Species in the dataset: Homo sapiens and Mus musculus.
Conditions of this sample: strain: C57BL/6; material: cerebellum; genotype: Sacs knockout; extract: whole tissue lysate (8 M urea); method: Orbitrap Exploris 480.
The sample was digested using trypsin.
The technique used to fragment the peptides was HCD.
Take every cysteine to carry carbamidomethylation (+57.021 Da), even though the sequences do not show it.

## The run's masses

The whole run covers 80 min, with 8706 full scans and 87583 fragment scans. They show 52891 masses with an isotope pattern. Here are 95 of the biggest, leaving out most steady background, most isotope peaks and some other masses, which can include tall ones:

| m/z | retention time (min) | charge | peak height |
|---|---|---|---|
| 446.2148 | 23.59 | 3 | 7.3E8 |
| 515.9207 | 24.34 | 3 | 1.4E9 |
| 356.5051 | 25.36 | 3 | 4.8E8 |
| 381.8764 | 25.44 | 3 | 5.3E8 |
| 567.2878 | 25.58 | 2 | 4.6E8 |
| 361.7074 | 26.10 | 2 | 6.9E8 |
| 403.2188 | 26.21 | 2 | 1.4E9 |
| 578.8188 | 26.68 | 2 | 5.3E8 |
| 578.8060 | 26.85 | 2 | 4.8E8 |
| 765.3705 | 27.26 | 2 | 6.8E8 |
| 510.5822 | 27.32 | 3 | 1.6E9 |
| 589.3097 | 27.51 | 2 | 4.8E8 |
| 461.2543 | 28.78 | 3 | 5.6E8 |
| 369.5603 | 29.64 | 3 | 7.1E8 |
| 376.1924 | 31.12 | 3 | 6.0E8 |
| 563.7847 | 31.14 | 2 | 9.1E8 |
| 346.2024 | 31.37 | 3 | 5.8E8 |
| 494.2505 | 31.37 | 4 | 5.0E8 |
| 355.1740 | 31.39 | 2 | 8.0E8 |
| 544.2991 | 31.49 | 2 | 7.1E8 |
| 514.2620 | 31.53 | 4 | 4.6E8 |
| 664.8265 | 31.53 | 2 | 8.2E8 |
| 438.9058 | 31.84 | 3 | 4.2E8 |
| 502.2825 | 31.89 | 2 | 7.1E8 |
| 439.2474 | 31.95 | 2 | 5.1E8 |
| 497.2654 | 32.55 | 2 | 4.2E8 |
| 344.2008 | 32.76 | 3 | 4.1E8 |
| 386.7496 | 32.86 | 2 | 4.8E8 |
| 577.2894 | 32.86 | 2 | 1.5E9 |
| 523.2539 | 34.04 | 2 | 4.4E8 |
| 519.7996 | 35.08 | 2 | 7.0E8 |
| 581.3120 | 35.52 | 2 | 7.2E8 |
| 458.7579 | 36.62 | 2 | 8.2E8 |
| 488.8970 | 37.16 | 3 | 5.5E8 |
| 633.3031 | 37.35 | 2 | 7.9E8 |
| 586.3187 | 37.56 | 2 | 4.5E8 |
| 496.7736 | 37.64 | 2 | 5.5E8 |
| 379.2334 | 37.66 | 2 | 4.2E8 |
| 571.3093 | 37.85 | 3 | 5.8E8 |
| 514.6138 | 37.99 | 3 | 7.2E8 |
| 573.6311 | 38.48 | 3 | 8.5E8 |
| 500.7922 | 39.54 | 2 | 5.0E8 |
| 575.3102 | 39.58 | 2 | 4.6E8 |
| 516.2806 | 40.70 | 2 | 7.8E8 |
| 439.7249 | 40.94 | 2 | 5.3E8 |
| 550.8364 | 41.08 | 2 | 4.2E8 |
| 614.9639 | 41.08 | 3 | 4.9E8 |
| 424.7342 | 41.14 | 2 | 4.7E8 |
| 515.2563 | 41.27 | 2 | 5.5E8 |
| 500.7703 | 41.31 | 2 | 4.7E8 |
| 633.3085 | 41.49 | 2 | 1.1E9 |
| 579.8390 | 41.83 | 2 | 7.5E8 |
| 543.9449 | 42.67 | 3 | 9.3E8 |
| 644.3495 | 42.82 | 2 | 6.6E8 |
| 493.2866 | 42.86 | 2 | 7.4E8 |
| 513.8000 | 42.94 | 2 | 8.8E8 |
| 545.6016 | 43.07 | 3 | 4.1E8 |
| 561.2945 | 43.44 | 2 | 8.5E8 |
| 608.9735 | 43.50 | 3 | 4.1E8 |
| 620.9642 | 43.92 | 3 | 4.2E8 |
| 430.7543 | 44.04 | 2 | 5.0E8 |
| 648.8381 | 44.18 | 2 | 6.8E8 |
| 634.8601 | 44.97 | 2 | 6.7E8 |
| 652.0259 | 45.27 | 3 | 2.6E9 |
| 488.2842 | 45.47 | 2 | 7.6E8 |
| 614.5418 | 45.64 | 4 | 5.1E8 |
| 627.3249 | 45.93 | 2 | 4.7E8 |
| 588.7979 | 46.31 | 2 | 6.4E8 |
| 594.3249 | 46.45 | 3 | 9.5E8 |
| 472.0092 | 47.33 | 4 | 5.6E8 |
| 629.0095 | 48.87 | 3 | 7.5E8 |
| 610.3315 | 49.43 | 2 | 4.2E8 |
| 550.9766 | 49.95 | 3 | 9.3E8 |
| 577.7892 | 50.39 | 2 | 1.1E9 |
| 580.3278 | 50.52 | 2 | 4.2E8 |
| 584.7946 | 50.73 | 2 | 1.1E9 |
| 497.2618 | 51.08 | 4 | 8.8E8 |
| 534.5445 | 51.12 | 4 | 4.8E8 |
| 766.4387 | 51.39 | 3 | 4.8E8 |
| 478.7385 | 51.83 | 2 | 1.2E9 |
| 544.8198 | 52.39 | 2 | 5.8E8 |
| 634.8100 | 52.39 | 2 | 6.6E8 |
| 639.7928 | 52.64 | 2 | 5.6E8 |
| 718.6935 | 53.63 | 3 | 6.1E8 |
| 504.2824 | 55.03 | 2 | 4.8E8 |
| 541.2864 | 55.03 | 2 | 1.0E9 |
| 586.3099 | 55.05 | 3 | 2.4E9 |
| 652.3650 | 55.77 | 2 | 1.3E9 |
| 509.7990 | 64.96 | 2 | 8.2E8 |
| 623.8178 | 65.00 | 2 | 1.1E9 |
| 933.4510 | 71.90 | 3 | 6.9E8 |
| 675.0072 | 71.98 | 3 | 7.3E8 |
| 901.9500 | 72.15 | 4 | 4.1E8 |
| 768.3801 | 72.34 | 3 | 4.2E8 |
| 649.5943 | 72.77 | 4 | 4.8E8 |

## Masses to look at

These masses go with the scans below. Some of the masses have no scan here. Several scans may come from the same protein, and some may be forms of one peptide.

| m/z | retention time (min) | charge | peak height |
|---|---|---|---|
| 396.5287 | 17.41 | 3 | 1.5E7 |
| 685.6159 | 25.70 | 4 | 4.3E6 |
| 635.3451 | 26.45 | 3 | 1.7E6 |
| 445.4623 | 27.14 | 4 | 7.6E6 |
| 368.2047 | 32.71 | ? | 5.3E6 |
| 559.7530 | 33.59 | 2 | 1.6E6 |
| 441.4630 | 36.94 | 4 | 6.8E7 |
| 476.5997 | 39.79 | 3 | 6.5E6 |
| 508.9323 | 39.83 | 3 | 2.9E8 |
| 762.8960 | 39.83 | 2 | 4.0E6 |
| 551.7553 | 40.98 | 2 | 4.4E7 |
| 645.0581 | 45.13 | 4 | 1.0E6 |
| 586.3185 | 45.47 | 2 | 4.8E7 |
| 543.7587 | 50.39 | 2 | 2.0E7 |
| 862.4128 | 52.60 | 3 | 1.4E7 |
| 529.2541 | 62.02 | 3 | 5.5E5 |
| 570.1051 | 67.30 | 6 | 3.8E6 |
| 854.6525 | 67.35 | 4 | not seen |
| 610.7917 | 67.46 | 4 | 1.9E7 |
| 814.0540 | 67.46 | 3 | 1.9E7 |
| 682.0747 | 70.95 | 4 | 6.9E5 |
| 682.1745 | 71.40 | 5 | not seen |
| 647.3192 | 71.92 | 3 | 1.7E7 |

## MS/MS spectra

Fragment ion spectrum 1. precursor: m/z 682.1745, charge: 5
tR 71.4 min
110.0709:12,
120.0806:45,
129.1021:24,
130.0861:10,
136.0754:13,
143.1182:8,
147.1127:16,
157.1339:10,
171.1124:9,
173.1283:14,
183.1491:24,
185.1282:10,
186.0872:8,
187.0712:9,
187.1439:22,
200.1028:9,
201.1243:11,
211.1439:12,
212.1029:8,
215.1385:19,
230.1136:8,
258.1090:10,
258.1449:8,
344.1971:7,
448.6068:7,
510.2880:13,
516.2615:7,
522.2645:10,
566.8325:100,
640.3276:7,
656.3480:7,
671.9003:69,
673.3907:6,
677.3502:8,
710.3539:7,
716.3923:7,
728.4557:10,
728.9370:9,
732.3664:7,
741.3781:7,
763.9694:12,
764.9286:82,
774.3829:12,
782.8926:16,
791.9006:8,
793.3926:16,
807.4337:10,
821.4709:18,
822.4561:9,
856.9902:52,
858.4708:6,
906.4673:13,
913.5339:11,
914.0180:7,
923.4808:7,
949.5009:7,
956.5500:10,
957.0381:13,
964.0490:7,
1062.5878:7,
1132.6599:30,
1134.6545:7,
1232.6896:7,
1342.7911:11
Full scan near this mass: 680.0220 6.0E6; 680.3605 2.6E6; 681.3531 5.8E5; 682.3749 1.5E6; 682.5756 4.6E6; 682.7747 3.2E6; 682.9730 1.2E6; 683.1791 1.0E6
Peaks accounted for: {"Imm-H": 110.0709, "Imm-F": 120.0806, "y1-H2O+": 129.1021, "y1-NH3+": 130.0861, "int(GL-CO)": 143.1182, "y1+": 147.1127, "int(AL-CO)": 157.1339, "int(GL)": 171.1124, "int(VT-CO)": 173.1283, "int(LP-CO)": 183.1491, "int(AL)": 185.1282, "int(QG)": 186.0872, "int(GE)": 187.0712, "a2+": 187.1439, "int(AQ)": 200.1028, "int(VT)": 201.1243, "int(LP)": 211.1439, "b2+": 215.1385, "int(GEA)": 258.1090, "int(SGL)": 258.1449, "b3-H2O+": 344.1971, "y11++": 566.8325, "y13++": 671.9003, "b6+": 710.3539, "y14++": 728.4557, "y15++": 763.9694, "b7-H2O+": 793.3926, "y17++": 856.9902, "b8-H2O+": 906.4673, "y19++": 956.5500, "y11+": 1132.6599, "y23++": 1134.6545, "y13+": 1342.7911}
Possible identities:
1) LTFFNSTLNTSGLVAQGEALPIPGAHRPGLVTK [90%]

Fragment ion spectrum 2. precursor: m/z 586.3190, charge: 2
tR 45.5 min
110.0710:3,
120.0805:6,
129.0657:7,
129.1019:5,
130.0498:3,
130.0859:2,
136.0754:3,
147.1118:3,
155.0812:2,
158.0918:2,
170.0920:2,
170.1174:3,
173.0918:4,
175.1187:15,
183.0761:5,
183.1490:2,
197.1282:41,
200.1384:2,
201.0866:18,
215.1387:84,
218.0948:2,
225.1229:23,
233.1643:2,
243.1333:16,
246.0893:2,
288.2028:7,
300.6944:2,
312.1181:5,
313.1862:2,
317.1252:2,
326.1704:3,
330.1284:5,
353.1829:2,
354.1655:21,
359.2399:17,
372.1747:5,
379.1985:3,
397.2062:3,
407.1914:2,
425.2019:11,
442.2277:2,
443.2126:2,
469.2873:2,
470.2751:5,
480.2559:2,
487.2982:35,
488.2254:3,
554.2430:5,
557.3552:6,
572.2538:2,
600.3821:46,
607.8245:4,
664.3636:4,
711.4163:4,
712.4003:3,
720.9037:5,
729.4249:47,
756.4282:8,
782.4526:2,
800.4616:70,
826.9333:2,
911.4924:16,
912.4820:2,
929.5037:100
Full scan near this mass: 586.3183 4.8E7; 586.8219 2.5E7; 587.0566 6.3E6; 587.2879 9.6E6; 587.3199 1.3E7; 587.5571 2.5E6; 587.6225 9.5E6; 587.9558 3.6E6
Peaks accounted for: {"y1-NH3+": 158.0918, "int(EA-CO)": 173.0918, "y1+": 175.1187, "int(EA-H2O)": 183.0761, "int(EA)": 201.0866, "a2+": 215.1387, "b2-H2O+": 225.1229, "b2+": 243.1333, "y2+": 288.2028, "y5++": 300.6944, "int(EAE-H2O)": 312.1181, "int(IQA)": 313.1862, "int(EAE)": 330.1284, "b3-H2O+": 354.1655, "y3+": 359.2399, "b3+": 372.1747, "b4-H2O+": 425.2019, "int(AEIQ)": 442.2277, "b4+": 443.2126, "y4-H2O+": 469.2873, "y4-NH3+": 470.2751, "y4+": 487.2982, "b5-H2O+": 554.2430, "b5+": 572.2538, "y5+": 600.3821, "y6-H2O+": 711.4163, "y6-NH3+": 712.4003, "y6+": 729.4249, "y7-H2O+": 782.4526, "y7+": 800.4616, "y8-H2O+": 911.4924, "y8-NH3+": 912.4820, "y8+": 929.5037}
Possible identities:
1) EIEAEIQALR [99%]

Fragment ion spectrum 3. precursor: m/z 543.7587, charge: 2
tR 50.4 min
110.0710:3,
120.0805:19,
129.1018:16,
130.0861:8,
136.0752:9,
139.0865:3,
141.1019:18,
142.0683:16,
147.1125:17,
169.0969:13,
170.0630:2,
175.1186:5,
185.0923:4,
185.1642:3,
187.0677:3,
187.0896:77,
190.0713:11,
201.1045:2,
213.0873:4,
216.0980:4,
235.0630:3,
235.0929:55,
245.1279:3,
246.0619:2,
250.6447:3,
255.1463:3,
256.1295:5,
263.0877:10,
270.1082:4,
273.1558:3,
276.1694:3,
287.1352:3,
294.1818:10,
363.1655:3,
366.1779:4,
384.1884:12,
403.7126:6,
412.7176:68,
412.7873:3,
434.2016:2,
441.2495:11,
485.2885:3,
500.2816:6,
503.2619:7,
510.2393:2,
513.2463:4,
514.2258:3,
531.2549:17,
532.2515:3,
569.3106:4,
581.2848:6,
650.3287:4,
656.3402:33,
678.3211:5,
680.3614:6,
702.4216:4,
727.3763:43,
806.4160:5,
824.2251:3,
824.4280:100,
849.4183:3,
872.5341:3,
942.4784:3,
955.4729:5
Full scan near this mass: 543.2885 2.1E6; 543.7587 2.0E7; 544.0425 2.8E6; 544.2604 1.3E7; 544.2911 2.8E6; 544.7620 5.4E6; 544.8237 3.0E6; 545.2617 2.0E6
Peaks accounted for: {"Imm-F": 120.0805, "y1-H2O+": 129.1018, "y1-NH3+": 130.0861, "int(PA-CO)": 141.1019, "y1+": 147.1125, "int(PA)": 169.0969, "int(SQ)": 216.0980, "a2+": 235.0929, "int(PAS)": 256.1295, "b2+": 263.0877, "y2-H2O+": 276.1694, "int(ASQ)": 287.1352, "y2+": 294.1818, "int(SQF)": 363.1655, "int(PASQ)": 384.1884, "y7-H2O++": 403.7126, "y7++": 412.7176, "int(ASQF)": 434.2016, "y3+": 441.2495, "int(PASQF)": 531.2549, "y4+": 569.3106, "y5+": 656.3402, "int(PASQFF)": 678.3211, "y6+": 727.3763, "y7-H2O+": 806.4160, "y7+": 824.4280, "y8+": 955.4729}
Possible identities:
1) MMPASQFFK [99%]

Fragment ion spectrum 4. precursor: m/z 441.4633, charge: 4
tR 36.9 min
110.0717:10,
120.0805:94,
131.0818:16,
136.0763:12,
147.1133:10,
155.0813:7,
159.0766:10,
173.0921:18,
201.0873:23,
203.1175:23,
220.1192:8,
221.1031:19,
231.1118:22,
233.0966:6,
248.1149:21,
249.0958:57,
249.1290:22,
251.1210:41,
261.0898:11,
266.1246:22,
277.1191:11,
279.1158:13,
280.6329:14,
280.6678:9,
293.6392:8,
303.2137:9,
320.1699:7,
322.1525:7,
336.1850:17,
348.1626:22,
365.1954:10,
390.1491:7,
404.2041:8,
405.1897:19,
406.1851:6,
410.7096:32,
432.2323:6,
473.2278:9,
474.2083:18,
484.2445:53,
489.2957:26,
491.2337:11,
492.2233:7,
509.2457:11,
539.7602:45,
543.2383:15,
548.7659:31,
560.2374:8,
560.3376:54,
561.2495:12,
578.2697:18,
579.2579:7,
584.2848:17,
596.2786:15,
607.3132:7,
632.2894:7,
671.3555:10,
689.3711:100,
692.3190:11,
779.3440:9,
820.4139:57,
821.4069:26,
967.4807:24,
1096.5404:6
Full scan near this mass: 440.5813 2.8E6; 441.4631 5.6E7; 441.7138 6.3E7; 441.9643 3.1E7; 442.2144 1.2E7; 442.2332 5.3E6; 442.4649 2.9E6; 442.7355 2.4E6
Peaks accounted for: {"Imm-H": 110.0717, "Imm-F": 120.0805, "int(SA-CO)": 131.0818, "y1+": 147.1133, "int(SA)": 159.0766, "int(AE-CO)": 173.0921, "int(AE)": 201.0873, "int(ME-CO)": 233.0966, "b2-H2O+": 248.1149, "b2-NH3+": 249.0958, "int(FM-CO)": 251.1210, "int(ME)": 261.0898, "b2+": 266.1246, "int(EF)": 277.1191, "int(FM)": 279.1158, "y4++": 280.6678, "y2+": 303.2137, "y5-H2O++": 336.1850, "b3-NH3+": 348.1626, "b3+": 365.1954, "b4-H2O+": 404.2041, "b4-NH3+": 405.1897, "y6++": 410.7096, "y7++": 484.2445, "y3+": 489.2957, "b5-H2O+": 491.2337, "b5-NH3+": 492.2233, "b5+": 509.2457, "y8-H2O++": 539.7602, "y8++": 548.7659, "b6-H2O+": 578.2697, "b6-NH3+": 579.2579, "y9++": 584.2848, "b6+": 596.2786, "y5-H2O+": 671.3555, "y5+": 689.3711, "y6+": 820.4139, "y7+": 967.4807}
Possible identities:
1) QHVGSSAEFMEAWRK [99%]

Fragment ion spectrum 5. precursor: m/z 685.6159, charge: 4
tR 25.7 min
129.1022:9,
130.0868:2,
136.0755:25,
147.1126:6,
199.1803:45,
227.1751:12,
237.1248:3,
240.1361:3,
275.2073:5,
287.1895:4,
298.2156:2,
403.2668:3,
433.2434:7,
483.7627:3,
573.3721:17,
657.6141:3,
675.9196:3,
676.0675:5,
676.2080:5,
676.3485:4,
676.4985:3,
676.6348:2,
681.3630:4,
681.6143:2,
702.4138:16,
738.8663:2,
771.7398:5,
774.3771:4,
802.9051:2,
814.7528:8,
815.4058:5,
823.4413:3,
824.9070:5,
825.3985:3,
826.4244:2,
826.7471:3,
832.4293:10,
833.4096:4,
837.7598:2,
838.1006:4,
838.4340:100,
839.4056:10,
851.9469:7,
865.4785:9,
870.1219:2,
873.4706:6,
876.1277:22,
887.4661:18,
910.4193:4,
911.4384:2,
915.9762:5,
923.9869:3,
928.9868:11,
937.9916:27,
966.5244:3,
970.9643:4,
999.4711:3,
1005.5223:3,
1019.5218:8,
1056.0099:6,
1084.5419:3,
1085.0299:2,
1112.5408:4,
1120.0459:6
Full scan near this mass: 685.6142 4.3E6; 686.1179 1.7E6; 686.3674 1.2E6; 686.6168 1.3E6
Peaks accounted for: {"y1-H2O+": 129.1022, "y1-NH3+": 130.0868, "Imm-Y": 136.0755, "y1+": 147.1126, "a2+": 199.1803, "b2+": 227.1751, "y2+": 275.2073, "y5++": 287.1895, "b3+": 298.2156, "y3+": 403.2668, "y7++": 433.2434, "y8++": 483.7627, "y5+": 573.3721, "precursor-NH3++++": 681.3630, "precursor-NH3++++ 13C": 681.6143, "y6+": 702.4138, "y21+++": 771.7398, "y22+++": 814.7528, "b15++": 823.4413, "y23+++": 838.4340, "b16++": 851.9469, "y7+": 865.4785, "y24+++": 876.1277, "b17++": 887.4661, "y16++": 915.9762, "b18-H2O++": 928.9868, "b18++": 937.9916, "y8+": 966.5244, "b19++": 1019.5218}
Possible identities:
1) LIAEGTAPRRPQPEEGATYEGIQKK [99%]

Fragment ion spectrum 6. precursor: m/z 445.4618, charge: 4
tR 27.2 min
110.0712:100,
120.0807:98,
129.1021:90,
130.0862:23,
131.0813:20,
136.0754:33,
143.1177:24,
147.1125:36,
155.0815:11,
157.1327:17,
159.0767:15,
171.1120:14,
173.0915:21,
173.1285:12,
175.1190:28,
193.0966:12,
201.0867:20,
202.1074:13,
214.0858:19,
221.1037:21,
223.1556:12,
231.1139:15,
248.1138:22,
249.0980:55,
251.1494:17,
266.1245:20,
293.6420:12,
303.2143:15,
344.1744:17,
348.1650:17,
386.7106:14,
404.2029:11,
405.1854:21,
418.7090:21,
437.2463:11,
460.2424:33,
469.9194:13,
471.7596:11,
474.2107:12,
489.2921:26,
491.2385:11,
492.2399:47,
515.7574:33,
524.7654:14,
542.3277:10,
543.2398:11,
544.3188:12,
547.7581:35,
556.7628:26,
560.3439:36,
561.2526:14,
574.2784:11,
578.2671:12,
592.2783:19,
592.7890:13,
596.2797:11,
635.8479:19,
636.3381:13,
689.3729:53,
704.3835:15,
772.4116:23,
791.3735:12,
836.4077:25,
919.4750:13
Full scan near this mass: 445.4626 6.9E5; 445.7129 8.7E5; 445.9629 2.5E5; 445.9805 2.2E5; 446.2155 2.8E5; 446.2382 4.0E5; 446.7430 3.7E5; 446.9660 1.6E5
Against scan 4, the neutral mass is about 15.99 Da heavier. Recurring here: that scan's b2+, b6+, y1+, y2+, y3+ and y5+. Moved by the same mass, divided by the ion's charge: scan 4's y6+ to 836.4077, y6++ to 418.7090, y7++ to 492.2399, y8++ to 556.7628, y9++ to 592.2783.
Peaks accounted for: {"Imm-H": 110.0712, "Imm-F": 120.0807, "y1-H2O+": 129.1021, "y1-NH3+": 130.0862, "int(SA-CO)": 131.0813, "y1+": 147.1125, "int(SA)": 159.0767, "int(AE-CO)": 173.0915, "int(AE)": 201.0867, "b2-H2O+": 248.1138, "b2-NH3+": 249.0980, "b2+": 266.1245, "y2+": 303.2143, "b3-NH3+": 348.1650, "y6-CH4SO++": 386.7106, "b4-H2O+": 404.2029, "b4-NH3+": 405.1854, "y6++": 418.7090, "y7-CH4SO++": 460.2424, "y3+": 489.2921, "b5-H2O+": 491.2385, "y7++": 492.2399, "y8-CH4SO++": 524.7654, "y8-H2O++": 547.7581, "y8++": 556.7628, "b6-H2O+": 578.2671, "y9++": 592.2783, "b6+": 596.2797, "y5+": 689.3729, "y6-CH4SO+": 772.4116, "y6+": 836.4077, "y7-CH4SO+": 919.4750}
Possible identities:
1) QHVGSSAEFM(ox)EAWRK [99%]

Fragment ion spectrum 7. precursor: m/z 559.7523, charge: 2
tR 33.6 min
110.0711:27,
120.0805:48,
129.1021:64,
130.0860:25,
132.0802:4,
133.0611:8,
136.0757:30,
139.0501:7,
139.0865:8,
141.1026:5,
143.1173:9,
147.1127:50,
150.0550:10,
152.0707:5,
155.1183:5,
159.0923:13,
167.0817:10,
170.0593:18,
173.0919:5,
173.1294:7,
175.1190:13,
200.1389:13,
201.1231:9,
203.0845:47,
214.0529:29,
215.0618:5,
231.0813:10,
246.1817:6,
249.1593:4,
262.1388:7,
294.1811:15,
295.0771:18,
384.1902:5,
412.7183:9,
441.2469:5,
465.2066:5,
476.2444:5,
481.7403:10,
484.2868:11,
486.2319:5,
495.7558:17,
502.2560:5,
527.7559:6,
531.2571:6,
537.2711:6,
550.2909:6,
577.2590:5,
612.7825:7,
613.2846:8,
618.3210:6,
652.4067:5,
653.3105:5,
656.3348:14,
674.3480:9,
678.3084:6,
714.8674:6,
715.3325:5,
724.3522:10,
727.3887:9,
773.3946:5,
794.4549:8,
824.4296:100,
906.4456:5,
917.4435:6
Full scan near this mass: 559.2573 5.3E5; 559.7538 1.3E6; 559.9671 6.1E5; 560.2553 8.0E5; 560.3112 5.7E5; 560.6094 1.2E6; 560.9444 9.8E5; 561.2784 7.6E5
Compared with scan 3, this peptide measures about 31.99 Da heavier. The peaks in common include that scan's y1+, y2+, y3+, y5+, y6+, y7+ and y7++. Moved by the same mass: that scan's b2+ to 295.0771.
Peaks accounted for: {"Imm-F": 120.0805, "y1-H2O+": 129.1021, "y1-NH3+": 130.0860, "y1+": 147.1127, "b2-CH4SO+": 231.0813, "y2+": 294.1811, "b2+": 295.0771, "int(PASQ)": 384.1902, "y7++": 412.7183, "y3+": 441.2469, "y8++": 486.2319, "precursor-CH4SO++": 527.7559, "int(PASQF)": 531.2571, "y5+": 656.3348, "y6+": 727.3887, "y7+": 824.4296}
Possible identities:
1) M(ox)M(ox)PASQFFK [99%]

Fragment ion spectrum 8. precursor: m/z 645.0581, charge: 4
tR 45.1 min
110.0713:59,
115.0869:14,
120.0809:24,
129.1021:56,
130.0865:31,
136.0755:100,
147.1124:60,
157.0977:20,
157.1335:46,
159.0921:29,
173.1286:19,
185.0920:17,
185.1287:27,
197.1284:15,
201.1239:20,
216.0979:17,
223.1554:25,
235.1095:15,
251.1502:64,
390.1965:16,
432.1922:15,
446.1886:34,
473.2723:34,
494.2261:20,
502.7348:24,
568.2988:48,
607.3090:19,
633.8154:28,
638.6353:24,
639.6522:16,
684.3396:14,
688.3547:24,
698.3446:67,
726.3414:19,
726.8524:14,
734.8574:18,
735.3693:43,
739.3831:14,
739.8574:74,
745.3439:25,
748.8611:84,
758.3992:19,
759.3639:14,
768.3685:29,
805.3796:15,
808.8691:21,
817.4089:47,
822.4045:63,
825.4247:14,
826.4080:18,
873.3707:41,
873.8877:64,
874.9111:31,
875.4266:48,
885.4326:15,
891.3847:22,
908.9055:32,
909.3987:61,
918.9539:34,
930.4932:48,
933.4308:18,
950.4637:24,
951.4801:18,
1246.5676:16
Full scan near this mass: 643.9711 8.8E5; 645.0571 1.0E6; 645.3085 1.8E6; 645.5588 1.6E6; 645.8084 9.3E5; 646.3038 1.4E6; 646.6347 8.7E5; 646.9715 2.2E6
Peaks accounted for: {"Imm-H": 110.0713, "y1-H2O+": 129.1021, "y1-NH3+": 130.0865, "y1+": 147.1124, "a2+": 223.1554, "b2+": 251.1502, "y4+": 494.2261, "b10++": 568.2988, "y5+": 607.3090, "b11++": 633.8154, "b12++": 698.3446, "y6+": 735.3693, "b13-H2O++": 739.8574, "b13++": 748.8611, "y7-CH4SO+": 758.3992, "y7-NH3+": 805.3796, "y7+": 822.4045, "y8-NH3+": 933.4308, "y8+": 950.4637}
Possible identities:
1) HLAAENRLTEMETMQSQLM(ox)AEK [99%]

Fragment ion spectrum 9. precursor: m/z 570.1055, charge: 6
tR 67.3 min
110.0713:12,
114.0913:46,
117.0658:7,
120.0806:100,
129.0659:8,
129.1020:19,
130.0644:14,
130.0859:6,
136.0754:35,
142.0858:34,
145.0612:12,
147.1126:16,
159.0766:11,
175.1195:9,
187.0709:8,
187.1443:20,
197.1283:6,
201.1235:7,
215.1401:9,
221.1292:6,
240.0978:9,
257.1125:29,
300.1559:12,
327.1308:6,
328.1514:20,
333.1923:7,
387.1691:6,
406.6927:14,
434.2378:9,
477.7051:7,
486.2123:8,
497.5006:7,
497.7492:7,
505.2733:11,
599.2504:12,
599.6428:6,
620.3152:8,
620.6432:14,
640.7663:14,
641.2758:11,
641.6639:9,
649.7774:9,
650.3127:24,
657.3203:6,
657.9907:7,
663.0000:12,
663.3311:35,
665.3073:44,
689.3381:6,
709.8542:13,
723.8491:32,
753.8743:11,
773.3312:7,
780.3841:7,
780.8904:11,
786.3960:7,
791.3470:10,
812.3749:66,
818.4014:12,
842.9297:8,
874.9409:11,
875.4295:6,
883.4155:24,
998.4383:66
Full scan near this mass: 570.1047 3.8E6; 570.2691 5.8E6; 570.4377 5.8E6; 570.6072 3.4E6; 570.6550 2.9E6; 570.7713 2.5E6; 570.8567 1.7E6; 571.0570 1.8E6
Peaks accounted for: {"Imm-H": 110.0713, "Imm-Y": 136.0754, "y1+": 175.1195, "b7-H2O++": 387.1691, "b8++": 477.7051, "y8++": 497.7492, "b10++": 599.2504, "b11-H2O++": 640.7663, "b11++": 649.7774, "y12++": 753.8743, "b7-H2O+": 773.3312, "b7+": 791.3470, "y13++": 818.4014, "y14++": 874.9409}
Possible identities:
1) HNHDLSSYQDTIQQLENELRGTKWEM(ox)AR [90%]

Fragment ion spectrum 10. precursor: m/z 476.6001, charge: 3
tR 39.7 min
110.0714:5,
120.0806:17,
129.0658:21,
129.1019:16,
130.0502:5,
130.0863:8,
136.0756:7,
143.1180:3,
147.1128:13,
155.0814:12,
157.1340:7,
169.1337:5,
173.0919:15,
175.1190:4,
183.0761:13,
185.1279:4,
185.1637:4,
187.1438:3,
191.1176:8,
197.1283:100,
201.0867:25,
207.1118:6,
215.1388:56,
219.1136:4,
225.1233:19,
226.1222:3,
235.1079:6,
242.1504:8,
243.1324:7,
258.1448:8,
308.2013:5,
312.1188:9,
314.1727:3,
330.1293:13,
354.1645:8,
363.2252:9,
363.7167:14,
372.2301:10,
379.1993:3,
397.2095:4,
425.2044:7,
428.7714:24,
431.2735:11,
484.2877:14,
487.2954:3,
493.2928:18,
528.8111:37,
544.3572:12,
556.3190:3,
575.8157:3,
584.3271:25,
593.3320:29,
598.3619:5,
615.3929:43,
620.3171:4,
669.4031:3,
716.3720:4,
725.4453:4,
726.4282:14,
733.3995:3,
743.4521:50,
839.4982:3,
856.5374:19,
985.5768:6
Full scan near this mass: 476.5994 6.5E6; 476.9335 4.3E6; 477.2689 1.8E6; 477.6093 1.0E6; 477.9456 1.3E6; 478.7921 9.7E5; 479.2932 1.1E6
Compared with scan 2, the neutral mass is about 256.16 Da heavier. Shared peaks include that scan's b2+. Moved by the same mass: that scan's y1+ to 431.2735 (y3+ here), y2+ to 544.3572 (y4+ here), y3+ to 615.3929 (y5+ here), y4+ to 743.4521 (y6+ here), y5+ to 856.5374 (y7+ here).
Peaks accounted for: {"y1-H2O+": 129.1019, "y1-NH3+": 130.0863, "y1+": 147.1128, "int(AL-CO)": 157.1340, "int(EA-CO)": 173.0919, "int(EA-H2O)": 183.0761, "int(AL)": 185.1279, "int(EA)": 201.0867, "a2+": 215.1388, "b2-H2O+": 225.1233, "int(IQ)": 242.1504, "b2+": 243.1324, "y2-NH3+": 258.1448, "y5++": 308.2013, "int(EAE-H2O)": 312.1188, "int(IEA)": 314.1727, "int(EAE)": 330.1293, "b3-H2O+": 354.1645, "y6-NH3++": 363.7167, "y6++": 372.2301, "b4-H2O+": 425.2044, "y7++": 428.7714, "y3+": 431.2735, "y8-H2O++": 484.2877, "y8++": 493.2928, "y9++": 528.8111, "y4+": 544.3572, "y10-H2O++": 584.3271, "y10++": 593.3320, "y5-NH3+": 598.3619, "y5+": 615.3929, "y6-NH3+": 726.4282, "y6+": 743.4521, "y7+": 856.5374, "y8+": 985.5768}
Possible identities:
1) EIEAEIQALRQK [99%]

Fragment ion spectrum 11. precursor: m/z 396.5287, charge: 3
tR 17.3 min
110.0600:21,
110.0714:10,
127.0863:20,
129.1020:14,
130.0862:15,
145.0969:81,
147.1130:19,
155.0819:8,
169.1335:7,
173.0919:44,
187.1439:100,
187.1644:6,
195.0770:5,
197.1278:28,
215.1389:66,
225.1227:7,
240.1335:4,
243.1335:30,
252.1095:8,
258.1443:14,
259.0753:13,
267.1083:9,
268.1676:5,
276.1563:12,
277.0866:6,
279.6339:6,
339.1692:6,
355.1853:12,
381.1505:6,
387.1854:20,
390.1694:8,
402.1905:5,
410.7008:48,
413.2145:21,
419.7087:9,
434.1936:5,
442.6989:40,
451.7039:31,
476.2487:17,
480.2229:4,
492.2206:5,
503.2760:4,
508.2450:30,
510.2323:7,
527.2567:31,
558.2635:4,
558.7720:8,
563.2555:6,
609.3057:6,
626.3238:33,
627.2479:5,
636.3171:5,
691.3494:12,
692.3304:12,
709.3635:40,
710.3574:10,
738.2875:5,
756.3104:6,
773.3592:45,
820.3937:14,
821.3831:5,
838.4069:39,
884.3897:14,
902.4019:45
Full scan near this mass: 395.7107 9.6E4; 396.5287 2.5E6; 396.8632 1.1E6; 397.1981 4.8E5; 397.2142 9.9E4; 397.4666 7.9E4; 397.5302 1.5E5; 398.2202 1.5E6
Peaks accounted for: {"Imm-H": 110.0714, "y1-H2O+": 129.1020, "y1-NH3+": 130.0862, "a2+": 145.0969, "y1+": 147.1130, "b2-H2O+": 155.0819, "b2+": 173.0919, "int(TL-CO)": 187.1439, "int(TL-H2O)": 197.1278, "int(TL)": 215.1389, "int(LE-H2O)": 225.1227, "int(LE)": 243.1335, "int(NH)": 252.1095, "y2-H2O+": 258.1443, "int(EM(ox)-H2O)": 259.0753, "int(HE)": 267.1083, "b3-H2O+": 268.1676, "y2+": 276.1563, "int(EM(ox))": 277.0866, "y8+++": 339.1692, "y6-CH4SO++": 355.1853, "int(NHE)": 381.1505, "y6++": 387.1854, "int(LEM(ox))": 390.1694, "y3+": 413.2145, "y7-CH4SO++": 419.7087, "y7-H2O++": 442.6989, "y7++": 451.7039, "y8-CH4SO++": 476.2487, "int(VNHE)": 480.2229, "y8++": 508.2450, "y4-NH3+": 510.2323, "y4+": 527.2567, "y9++": 558.7720, "y5-NH3+": 609.3057, "y5+": 626.3238, "y6-CH4SO+": 709.3635, "y6+": 773.3592, "y7-CH4SO+": 838.4069, "y7-H2O+": 884.3897, "y7+": 902.4019}
Possible identities:
1) ATLEM(ox)VNHEK [99%]

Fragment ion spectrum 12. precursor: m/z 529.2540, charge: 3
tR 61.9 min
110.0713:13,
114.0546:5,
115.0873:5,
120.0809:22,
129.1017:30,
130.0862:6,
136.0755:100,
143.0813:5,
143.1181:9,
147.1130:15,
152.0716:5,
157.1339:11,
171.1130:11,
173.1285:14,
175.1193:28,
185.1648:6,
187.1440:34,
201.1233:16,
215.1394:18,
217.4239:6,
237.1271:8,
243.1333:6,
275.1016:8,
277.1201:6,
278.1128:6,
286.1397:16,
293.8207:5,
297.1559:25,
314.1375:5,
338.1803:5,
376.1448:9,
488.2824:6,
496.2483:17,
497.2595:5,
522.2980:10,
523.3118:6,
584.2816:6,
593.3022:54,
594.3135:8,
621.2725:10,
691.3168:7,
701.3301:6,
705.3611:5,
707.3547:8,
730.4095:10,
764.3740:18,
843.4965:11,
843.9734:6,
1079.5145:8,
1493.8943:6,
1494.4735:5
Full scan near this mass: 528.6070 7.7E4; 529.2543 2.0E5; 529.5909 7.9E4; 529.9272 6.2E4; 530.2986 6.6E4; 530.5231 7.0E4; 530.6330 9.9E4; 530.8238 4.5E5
Peaks accounted for: {"Imm-Y": 136.0755, "int(LG-CO)": 143.1181, "int(LG)": 171.1130, "int(SL-CO)": 173.1285, "y1+": 175.1193, "int(TL-CO)": 187.1440, "int(SL)": 201.1233, "int(TL)": 215.1394, "b2-H2O+": 275.1016, "y5++": 297.1559, "y2+": 338.1803, "b3-H2O+": 376.1448, "y4+": 496.2483, "y5+": 593.3022, "y6+": 707.3547, "y7+": 764.3740, "y10+": 1079.5145}
Possible identities:
1) (ac)-SYTLDSLGNPSAYR [99%]

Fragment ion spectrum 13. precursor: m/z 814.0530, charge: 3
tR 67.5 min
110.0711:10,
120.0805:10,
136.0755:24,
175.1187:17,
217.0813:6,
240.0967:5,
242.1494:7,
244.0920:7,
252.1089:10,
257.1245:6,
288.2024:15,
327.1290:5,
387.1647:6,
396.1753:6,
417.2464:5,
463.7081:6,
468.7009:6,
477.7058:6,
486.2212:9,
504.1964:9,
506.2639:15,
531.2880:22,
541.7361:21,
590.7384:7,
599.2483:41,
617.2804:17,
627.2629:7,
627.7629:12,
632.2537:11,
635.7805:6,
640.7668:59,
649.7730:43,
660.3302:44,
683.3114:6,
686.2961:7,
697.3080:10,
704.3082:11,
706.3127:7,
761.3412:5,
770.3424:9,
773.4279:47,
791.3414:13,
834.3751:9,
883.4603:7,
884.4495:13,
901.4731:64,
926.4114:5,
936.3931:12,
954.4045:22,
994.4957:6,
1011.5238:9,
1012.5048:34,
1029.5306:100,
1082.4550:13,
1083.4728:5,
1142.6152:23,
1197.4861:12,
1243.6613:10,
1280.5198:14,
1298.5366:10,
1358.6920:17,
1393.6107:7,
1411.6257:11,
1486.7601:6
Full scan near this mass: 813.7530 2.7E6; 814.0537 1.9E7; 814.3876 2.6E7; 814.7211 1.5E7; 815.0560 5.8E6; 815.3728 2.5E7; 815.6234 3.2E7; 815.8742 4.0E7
Against scan 9, this peptide measures about 975.45 Da lighter. Recurring here: scan 9's b7+, b8++, b10++, b11++ and y1+.
Peaks accounted for: {"Imm-H": 110.0711, "Imm-Y": 136.0755, "y1+": 175.1187, "int(DT)": 217.0813, "int(IQ)": 242.1494, "int(QD)": 244.0920, "b2+": 252.1089, "int(QQ)": 257.1245, "y2+": 288.2024, "b7++": 396.1753, "y3+": 417.2464, "b8-H2O++": 468.7009, "b8++": 477.7058, "int(LENE)": 486.2212, "b4+": 504.1964, "y8-H2O++": 506.2639, "y4+": 531.2880, "b9++": 541.7361, "b10-NH3++": 590.7384, "b10++": 599.2483, "b5+": 617.2804, "b11-H2O++": 640.7668, "b11++": 649.7730, "y5+": 660.3302, "b6-H2O+": 686.2961, "b12-H2O++": 697.3080, "b6+": 704.3082, "b12++": 706.3127, "b13-H2O++": 761.3412, "b13++": 770.3424, "b7+": 791.3414, "b14++": 834.3751, "y7-H2O+": 883.4603, "y7-NH3+": 884.4495, "y7+": 901.4731, "a8+": 926.4114, "b8-H2O+": 936.3931, "b8+": 954.4045, "y8-H2O+": 1011.5238, "y8-NH3+": 1012.5048, "y8+": 1029.5306, "b9+": 1082.4550, "y9+": 1142.6152, "b10+": 1197.4861, "y10+": 1243.6613, "b11-H2O+": 1280.5198, "b11+": 1298.5366, "y11+": 1358.6920, "b12-H2O+": 1393.6107, "b12+": 1411.6257, "y12+": 1486.7601}
Possible identities:
1) HNHDLSSYQDTIQQLENELR [99%]

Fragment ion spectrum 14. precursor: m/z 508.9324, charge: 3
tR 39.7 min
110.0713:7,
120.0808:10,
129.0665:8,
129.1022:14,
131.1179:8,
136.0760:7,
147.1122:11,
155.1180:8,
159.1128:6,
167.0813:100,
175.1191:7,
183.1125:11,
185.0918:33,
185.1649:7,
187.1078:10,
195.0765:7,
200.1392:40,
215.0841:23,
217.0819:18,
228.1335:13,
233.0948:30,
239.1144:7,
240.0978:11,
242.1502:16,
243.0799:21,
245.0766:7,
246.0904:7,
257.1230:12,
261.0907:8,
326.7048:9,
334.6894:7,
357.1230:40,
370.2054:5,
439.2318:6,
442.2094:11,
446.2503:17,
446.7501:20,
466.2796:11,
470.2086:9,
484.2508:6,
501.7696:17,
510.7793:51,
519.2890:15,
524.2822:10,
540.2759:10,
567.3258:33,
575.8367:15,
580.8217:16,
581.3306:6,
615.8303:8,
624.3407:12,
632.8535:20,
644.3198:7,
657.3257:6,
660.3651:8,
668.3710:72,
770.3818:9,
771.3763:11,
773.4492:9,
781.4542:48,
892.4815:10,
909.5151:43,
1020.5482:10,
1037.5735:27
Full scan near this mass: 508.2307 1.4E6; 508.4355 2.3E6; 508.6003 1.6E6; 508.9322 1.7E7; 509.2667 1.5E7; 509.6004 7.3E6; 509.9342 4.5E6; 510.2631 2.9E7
Peaks accounted for: {"y1-H2O+": 129.1022, "Imm-Y": 136.0760, "y1+": 147.1122, "int(NI-CO)": 200.1392, "int(NI)": 228.1335, "a2+": 233.0948, "int(IQ)": 242.1502, "b2-H2O+": 243.0799, "int(MN)": 246.0904, "int(QQ)": 257.1230, "b2+": 261.0907, "y5++": 334.6894, "b3-H2O+": 357.1230, "int(IQQ)": 370.2054, "y7-H2O++": 446.2503, "y7-NH3++": 446.7501, "y3+": 466.2796, "b4-H2O+": 470.2086, "int(NIQQ)": 484.2508, "y8-NH3++": 510.7793, "y8++": 519.2890, "y4+": 567.3258, "y9++": 575.8367, "y10-NH3++": 624.3407, "y10++": 632.8535, "y5+": 668.3710, "y6+": 781.4542, "y7-NH3+": 892.4815, "y7+": 909.5151, "y8-NH3+": 1020.5482, "y8+": 1037.5735}
Possible identities:
1) EMNIQQLTTYRK [99%]

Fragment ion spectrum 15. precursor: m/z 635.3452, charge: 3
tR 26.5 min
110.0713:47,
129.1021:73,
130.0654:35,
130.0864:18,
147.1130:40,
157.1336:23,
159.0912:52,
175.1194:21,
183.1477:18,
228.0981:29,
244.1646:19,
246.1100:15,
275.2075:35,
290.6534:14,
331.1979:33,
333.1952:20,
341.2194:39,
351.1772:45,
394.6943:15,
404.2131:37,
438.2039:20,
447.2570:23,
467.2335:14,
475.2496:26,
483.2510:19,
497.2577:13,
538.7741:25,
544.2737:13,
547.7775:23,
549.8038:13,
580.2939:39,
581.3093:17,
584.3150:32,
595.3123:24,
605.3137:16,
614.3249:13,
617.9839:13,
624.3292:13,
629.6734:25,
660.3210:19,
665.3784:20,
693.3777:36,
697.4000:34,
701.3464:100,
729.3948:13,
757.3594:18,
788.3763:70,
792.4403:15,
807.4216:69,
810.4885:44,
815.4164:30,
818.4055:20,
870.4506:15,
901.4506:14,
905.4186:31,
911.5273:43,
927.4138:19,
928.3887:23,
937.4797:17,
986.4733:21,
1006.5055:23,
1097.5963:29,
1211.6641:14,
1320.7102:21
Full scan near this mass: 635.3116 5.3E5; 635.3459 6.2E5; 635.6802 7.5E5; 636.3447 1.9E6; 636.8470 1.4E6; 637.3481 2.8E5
Peaks accounted for: {"Imm-H": 110.0713, "y1-H2O+": 129.1021, "y1-NH3+": 130.0864, "y1+": 147.1130, "Imm-W": 159.0912, "y2+": 275.2075, "b6++": 290.6534, "b8++": 404.2131, "y4+": 447.2570, "b9++": 497.2577, "b10-H2O++": 538.7741, "b10++": 547.7775, "b6+": 580.2939, "y5+": 584.3150, "b11-H2O++": 595.3123, "precursor-NH3+++": 629.6734, "b7+": 693.3777, "y6+": 697.4000, "b13++": 729.3948, "b8+": 807.4216, "y7+": 810.4885, "b15++": 815.4164, "b16-H2O++": 870.4506, "y8+": 911.5273, "y9+": 1097.5963, "y10+": 1211.6641, "b12+": 1320.7102}
Possible identities:
1) HRGASAINWTLIHGDKK [99%]

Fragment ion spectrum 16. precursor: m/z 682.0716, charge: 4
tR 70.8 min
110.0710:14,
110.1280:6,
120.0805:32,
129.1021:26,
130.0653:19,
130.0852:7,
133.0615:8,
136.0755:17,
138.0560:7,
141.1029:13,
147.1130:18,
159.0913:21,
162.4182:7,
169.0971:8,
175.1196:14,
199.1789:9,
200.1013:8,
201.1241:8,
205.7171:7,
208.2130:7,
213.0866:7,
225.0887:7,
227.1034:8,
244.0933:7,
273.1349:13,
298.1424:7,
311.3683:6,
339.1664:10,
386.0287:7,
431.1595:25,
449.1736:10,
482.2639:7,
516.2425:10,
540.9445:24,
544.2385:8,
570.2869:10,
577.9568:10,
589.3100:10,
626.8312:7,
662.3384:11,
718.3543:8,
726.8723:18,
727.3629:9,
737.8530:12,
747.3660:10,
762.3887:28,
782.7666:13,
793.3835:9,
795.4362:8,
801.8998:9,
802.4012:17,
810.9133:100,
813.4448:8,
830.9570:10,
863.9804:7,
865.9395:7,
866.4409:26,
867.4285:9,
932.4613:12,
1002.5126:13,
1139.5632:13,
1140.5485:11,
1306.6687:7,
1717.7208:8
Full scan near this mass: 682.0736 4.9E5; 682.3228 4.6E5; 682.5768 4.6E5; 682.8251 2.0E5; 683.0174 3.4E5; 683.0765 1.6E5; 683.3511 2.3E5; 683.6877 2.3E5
Peaks accounted for: {"Imm-H": 110.0710, "y1-H2O+": 129.1021, "y1-NH3+": 130.0852, "int(PA-CO)": 141.1029, "y1+": 147.1130, "Imm-W": 159.0913, "int(PA)": 169.0971, "b2-H2O+": 213.0866, "int(DQ)": 244.0933, "int(PAE)": 298.1424, "b4-H2O+": 431.1595, "b4+": 449.1736, "int(PAEAI)": 482.2639, "y14+++": 540.9445, "b5-H2O+": 544.2385, "y9++": 570.2869, "y5+": 589.3100, "y10++": 626.8312, "y11++": 662.3384, "y12-NH3++": 718.3543, "y12++": 726.8723, "y13++": 762.3887, "y14-H2O++": 801.8998, "y14-NH3++": 802.4012, "y14++": 810.9133, "y15-H2O++": 865.9395, "y15-NH3++": 866.4409, "y16++": 932.4613, "y8+": 1002.5126, "y9+": 1139.5632, "y11-NH3+": 1306.6687}
Possible identities:
1) ETAM(ox)INWDQPAEAIHNWIRGNDK [99%]

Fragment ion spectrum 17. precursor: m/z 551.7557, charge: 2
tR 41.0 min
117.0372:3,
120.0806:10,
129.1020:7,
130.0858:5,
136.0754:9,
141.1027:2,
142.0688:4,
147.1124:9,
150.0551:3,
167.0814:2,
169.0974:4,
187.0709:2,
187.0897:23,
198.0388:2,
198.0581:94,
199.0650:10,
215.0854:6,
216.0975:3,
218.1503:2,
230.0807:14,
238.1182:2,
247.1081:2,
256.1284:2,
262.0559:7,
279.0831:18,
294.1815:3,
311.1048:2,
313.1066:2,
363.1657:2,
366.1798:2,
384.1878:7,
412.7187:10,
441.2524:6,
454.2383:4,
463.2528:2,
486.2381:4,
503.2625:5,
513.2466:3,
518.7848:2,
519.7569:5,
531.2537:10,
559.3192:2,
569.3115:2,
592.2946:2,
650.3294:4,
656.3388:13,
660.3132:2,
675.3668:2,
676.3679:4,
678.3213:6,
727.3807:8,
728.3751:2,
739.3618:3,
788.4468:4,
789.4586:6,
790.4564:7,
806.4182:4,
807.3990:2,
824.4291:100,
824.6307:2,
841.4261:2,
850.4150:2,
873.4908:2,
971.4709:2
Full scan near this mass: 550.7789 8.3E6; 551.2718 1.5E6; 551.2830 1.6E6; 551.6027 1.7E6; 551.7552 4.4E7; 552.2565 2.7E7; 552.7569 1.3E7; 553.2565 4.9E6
Against scan 7, the neutral mass is about 15.99 Da lighter. Recurring here: that scan's y1+, y2+, y3+, y5+, y6+, y7+, y7++ and y8++. Moved by the same mass: scan 7's b2+ to 279.0831.
Peaks accounted for: {"Imm-F": 120.0806, "y1-H2O+": 129.1020, "y1-NH3+": 130.0858, "y1+": 147.1124, "b2-CH4SO+": 215.0854, "int(PAS-H2O)": 238.1182, "int(PAS)": 256.1284, "b2+": 279.0831, "y2+": 294.1815, "int(SQF)": 363.1657, "int(PASQ)": 384.1878, "y7++": 412.7187, "y3+": 441.2524, "y8-CH4SO++": 454.2383, "y8++": 486.2381, "precursor-CH4SO++": 519.7569, "int(PASQF)": 531.2537, "y4+": 569.3115, "y5+": 656.3388, "int(PASQFF)": 678.3213, "y6+": 727.3807, "y7-H2O+": 806.4182, "y7-NH3+": 807.3990, "y7+": 824.4291, "y8+": 971.4709}
Possible identities:
1) MM(ox)PASQFFK [98%]

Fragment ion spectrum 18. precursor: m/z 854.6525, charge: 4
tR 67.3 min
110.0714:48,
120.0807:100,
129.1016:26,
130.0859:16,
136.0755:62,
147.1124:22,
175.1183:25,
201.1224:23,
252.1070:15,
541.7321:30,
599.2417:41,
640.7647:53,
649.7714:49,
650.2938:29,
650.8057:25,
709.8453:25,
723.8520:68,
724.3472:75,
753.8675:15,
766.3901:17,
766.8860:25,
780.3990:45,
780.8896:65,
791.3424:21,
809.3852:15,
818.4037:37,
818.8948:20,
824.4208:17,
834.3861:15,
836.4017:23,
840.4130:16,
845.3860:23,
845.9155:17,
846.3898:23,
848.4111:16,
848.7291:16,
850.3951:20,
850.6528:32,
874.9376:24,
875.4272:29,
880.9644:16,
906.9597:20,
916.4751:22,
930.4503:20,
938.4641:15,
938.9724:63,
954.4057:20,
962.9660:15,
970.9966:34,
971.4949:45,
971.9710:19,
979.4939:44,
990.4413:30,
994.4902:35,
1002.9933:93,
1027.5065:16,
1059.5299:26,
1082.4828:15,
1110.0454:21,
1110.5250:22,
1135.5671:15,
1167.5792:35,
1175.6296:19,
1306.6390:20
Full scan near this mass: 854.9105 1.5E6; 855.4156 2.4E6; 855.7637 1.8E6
The same neutral mass as scan 9, at another charge and at about the same time. The peaks in common include scan 9's b7+, b10++, b11++, y1+, y12++, y13++ and y14++.
Peaks accounted for: {"Imm-H": 110.0714, "Imm-Y": 136.0755, "y1+": 175.1183, "int(LS)": 201.1224, "b2+": 252.1070, "b9++": 541.7321, "b10++": 599.2417, "b11-H2O++": 640.7647, "b11++": 649.7714, "y12++": 753.8675, "b7+": 791.3424, "y13-H2O++": 809.3852, "y13++": 818.4037, "b14++": 834.3861, "y6+": 836.4017, "precursor-NH3++++": 850.3951, "precursor-NH3++++ 13C": 850.6528, "y14++": 874.9376, "y15-NH3++": 930.4503, "y15++": 938.9724, "b8+": 954.4057, "y16-CH4SO++": 970.9966, "y24+++": 971.4949, "y8+": 994.4902, "y16++": 1002.9933, "y17++": 1059.5299, "b9+": 1082.4828, "y18++": 1110.0454, "y19++": 1167.5792}
Possible identities:
1) HNHDLSSYQDTIQQLENELRGTKWEM(ox)AR [99%]

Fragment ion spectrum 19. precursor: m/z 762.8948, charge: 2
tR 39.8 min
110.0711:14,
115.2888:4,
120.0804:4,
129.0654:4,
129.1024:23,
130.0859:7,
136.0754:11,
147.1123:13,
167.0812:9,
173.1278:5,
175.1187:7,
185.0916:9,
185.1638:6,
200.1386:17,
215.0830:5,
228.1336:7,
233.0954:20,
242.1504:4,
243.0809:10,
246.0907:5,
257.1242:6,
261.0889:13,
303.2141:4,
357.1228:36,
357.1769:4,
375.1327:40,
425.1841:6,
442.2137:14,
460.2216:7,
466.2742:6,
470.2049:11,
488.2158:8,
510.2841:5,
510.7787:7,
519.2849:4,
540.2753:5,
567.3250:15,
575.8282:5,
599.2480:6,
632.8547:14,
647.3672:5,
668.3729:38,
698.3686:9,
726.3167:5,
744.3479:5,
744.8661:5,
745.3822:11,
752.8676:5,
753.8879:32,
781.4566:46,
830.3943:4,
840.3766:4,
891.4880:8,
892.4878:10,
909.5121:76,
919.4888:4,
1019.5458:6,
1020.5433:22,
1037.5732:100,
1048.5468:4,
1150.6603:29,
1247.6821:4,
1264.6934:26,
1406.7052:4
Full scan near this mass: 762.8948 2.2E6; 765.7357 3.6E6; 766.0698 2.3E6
The same neutral mass as scan 14, at another charge and at about the same time. Shared peaks include that scan's y4+, y5+, y6+, y7+, y8+, y8++, y9++ and y10++.
Peaks accounted for: {"y1-H2O+": 129.1024, "y1-NH3+": 130.0859, "Imm-Y": 136.0754, "y1+": 147.1123, "int(NI-CO)": 200.1386, "int(NI)": 228.1336, "a2+": 233.0954, "int(IQ)": 242.1504, "b2-H2O+": 243.0809, "int(MN)": 246.0907, "int(QQ)": 257.1242, "b2+": 261.0889, "y2+": 303.2141, "b3-H2O+": 357.1228, "b3+": 375.1327, "a4+": 460.2216, "y3+": 466.2742, "b4-H2O+": 470.2049, "b4+": 488.2158, "y8-H2O++": 510.2841, "y8-NH3++": 510.7787, "y8++": 519.2849, "y4+": 567.3250, "y9++": 575.8282, "b5-NH3+": 599.2480, "y10++": 632.8547, "y5+": 668.3729, "y11++": 698.3686, "b6-H2O+": 726.3167, "b6+": 744.3479, "precursor-H2O++": 753.8879, "y6+": 781.4566, "b7-NH3+": 840.3766, "y7-H2O+": 891.4880, "y7-NH3+": 892.4878, "y7+": 909.5121, "y8-H2O+": 1019.5458, "y8-NH3+": 1020.5433, "y8+": 1037.5732, "y9+": 1150.6603, "y10-NH3+": 1247.6821, "y10+": 1264.6934}
Possible identities:
1) EMNIQQLTTYRK [99%]

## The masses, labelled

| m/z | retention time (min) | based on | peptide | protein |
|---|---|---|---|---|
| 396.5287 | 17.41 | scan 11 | ATLEM(ox)VNHEK | Nefm |
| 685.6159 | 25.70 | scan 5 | LIAEGTAPRRPQPEEGATYEGIQKK | Aldh1l1 |
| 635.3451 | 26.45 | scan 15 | HRGASAINWTLIHGDKK | Aldh1l1 |
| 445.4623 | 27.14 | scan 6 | QHVGSSAEFM(ox)EAWRK | Calb2 |
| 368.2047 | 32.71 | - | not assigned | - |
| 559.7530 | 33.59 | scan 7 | M(ox)M(ox)PASQFFK | Aldh1l1 |
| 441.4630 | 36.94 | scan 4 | QHVGSSAEFMEAWRK | Calb2 |
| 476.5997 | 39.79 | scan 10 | EIEAEIQALRQK | Nefm |
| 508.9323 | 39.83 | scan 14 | EMNIQQLTTYRK | Calb2 |
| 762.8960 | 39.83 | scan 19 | EMNIQQLTTYRK | Calb2 |
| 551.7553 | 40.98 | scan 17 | MM(ox)PASQFFK | Aldh1l1 |
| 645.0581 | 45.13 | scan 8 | HLAAENRLTEMETMQSQLM(ox)AEK | Myh9 |
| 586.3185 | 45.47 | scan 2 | EIEAEIQALR | Nefm |
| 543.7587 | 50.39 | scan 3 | MMPASQFFK | Aldh1l1 |
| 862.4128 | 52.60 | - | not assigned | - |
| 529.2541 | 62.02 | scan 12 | (ac)-SYTLDSLGNPSAYR | Nefm |
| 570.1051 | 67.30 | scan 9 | HNHDLSSYQDTIQQLENELRGTKWEM(ox)AR | Nefm |
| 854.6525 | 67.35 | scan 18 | HNHDLSSYQDTIQQLENELRGTKWEM(ox)AR | Nefm |
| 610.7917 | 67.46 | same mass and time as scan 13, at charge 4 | HNHDLSSYQDTIQQLENELR | Nefm |
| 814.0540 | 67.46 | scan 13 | HNHDLSSYQDTIQQLENELR | Nefm |
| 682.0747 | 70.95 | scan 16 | ETAM(ox)INWDQPAEAIHNWIRGNDK | Aldh1l1 |
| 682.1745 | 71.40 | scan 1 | LTFFNSTLNTSGLVAQGEALPIPGAHRPGLVTK | Aldh1l1 |
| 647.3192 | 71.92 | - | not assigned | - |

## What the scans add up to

- Scans 1, 3, 5, 7, 15, 16 and 17: 5 peptides of Cytosolic 10-formyltetrahydrofolate dehydrogenase (Aldh1l1, Q8R0Y6). These scans cover residues 113-129, 182-229, 242-274 and 299-307 of its 902 residues.
- Scans 2, 9, 10, 11, 12, 13 and 18: 6 peptides of Neurofilament medium polypeptide (Nefm, P08553). These scans cover residues 2-15, 126-137, 157-166 and 350-377 of its 848 residues.
- Scans 4, 6, 14 and 19: 2 peptides of Calretinin (Calb2, Q08331). These scans cover residues 104-118 and 234-245 of its 271 residues.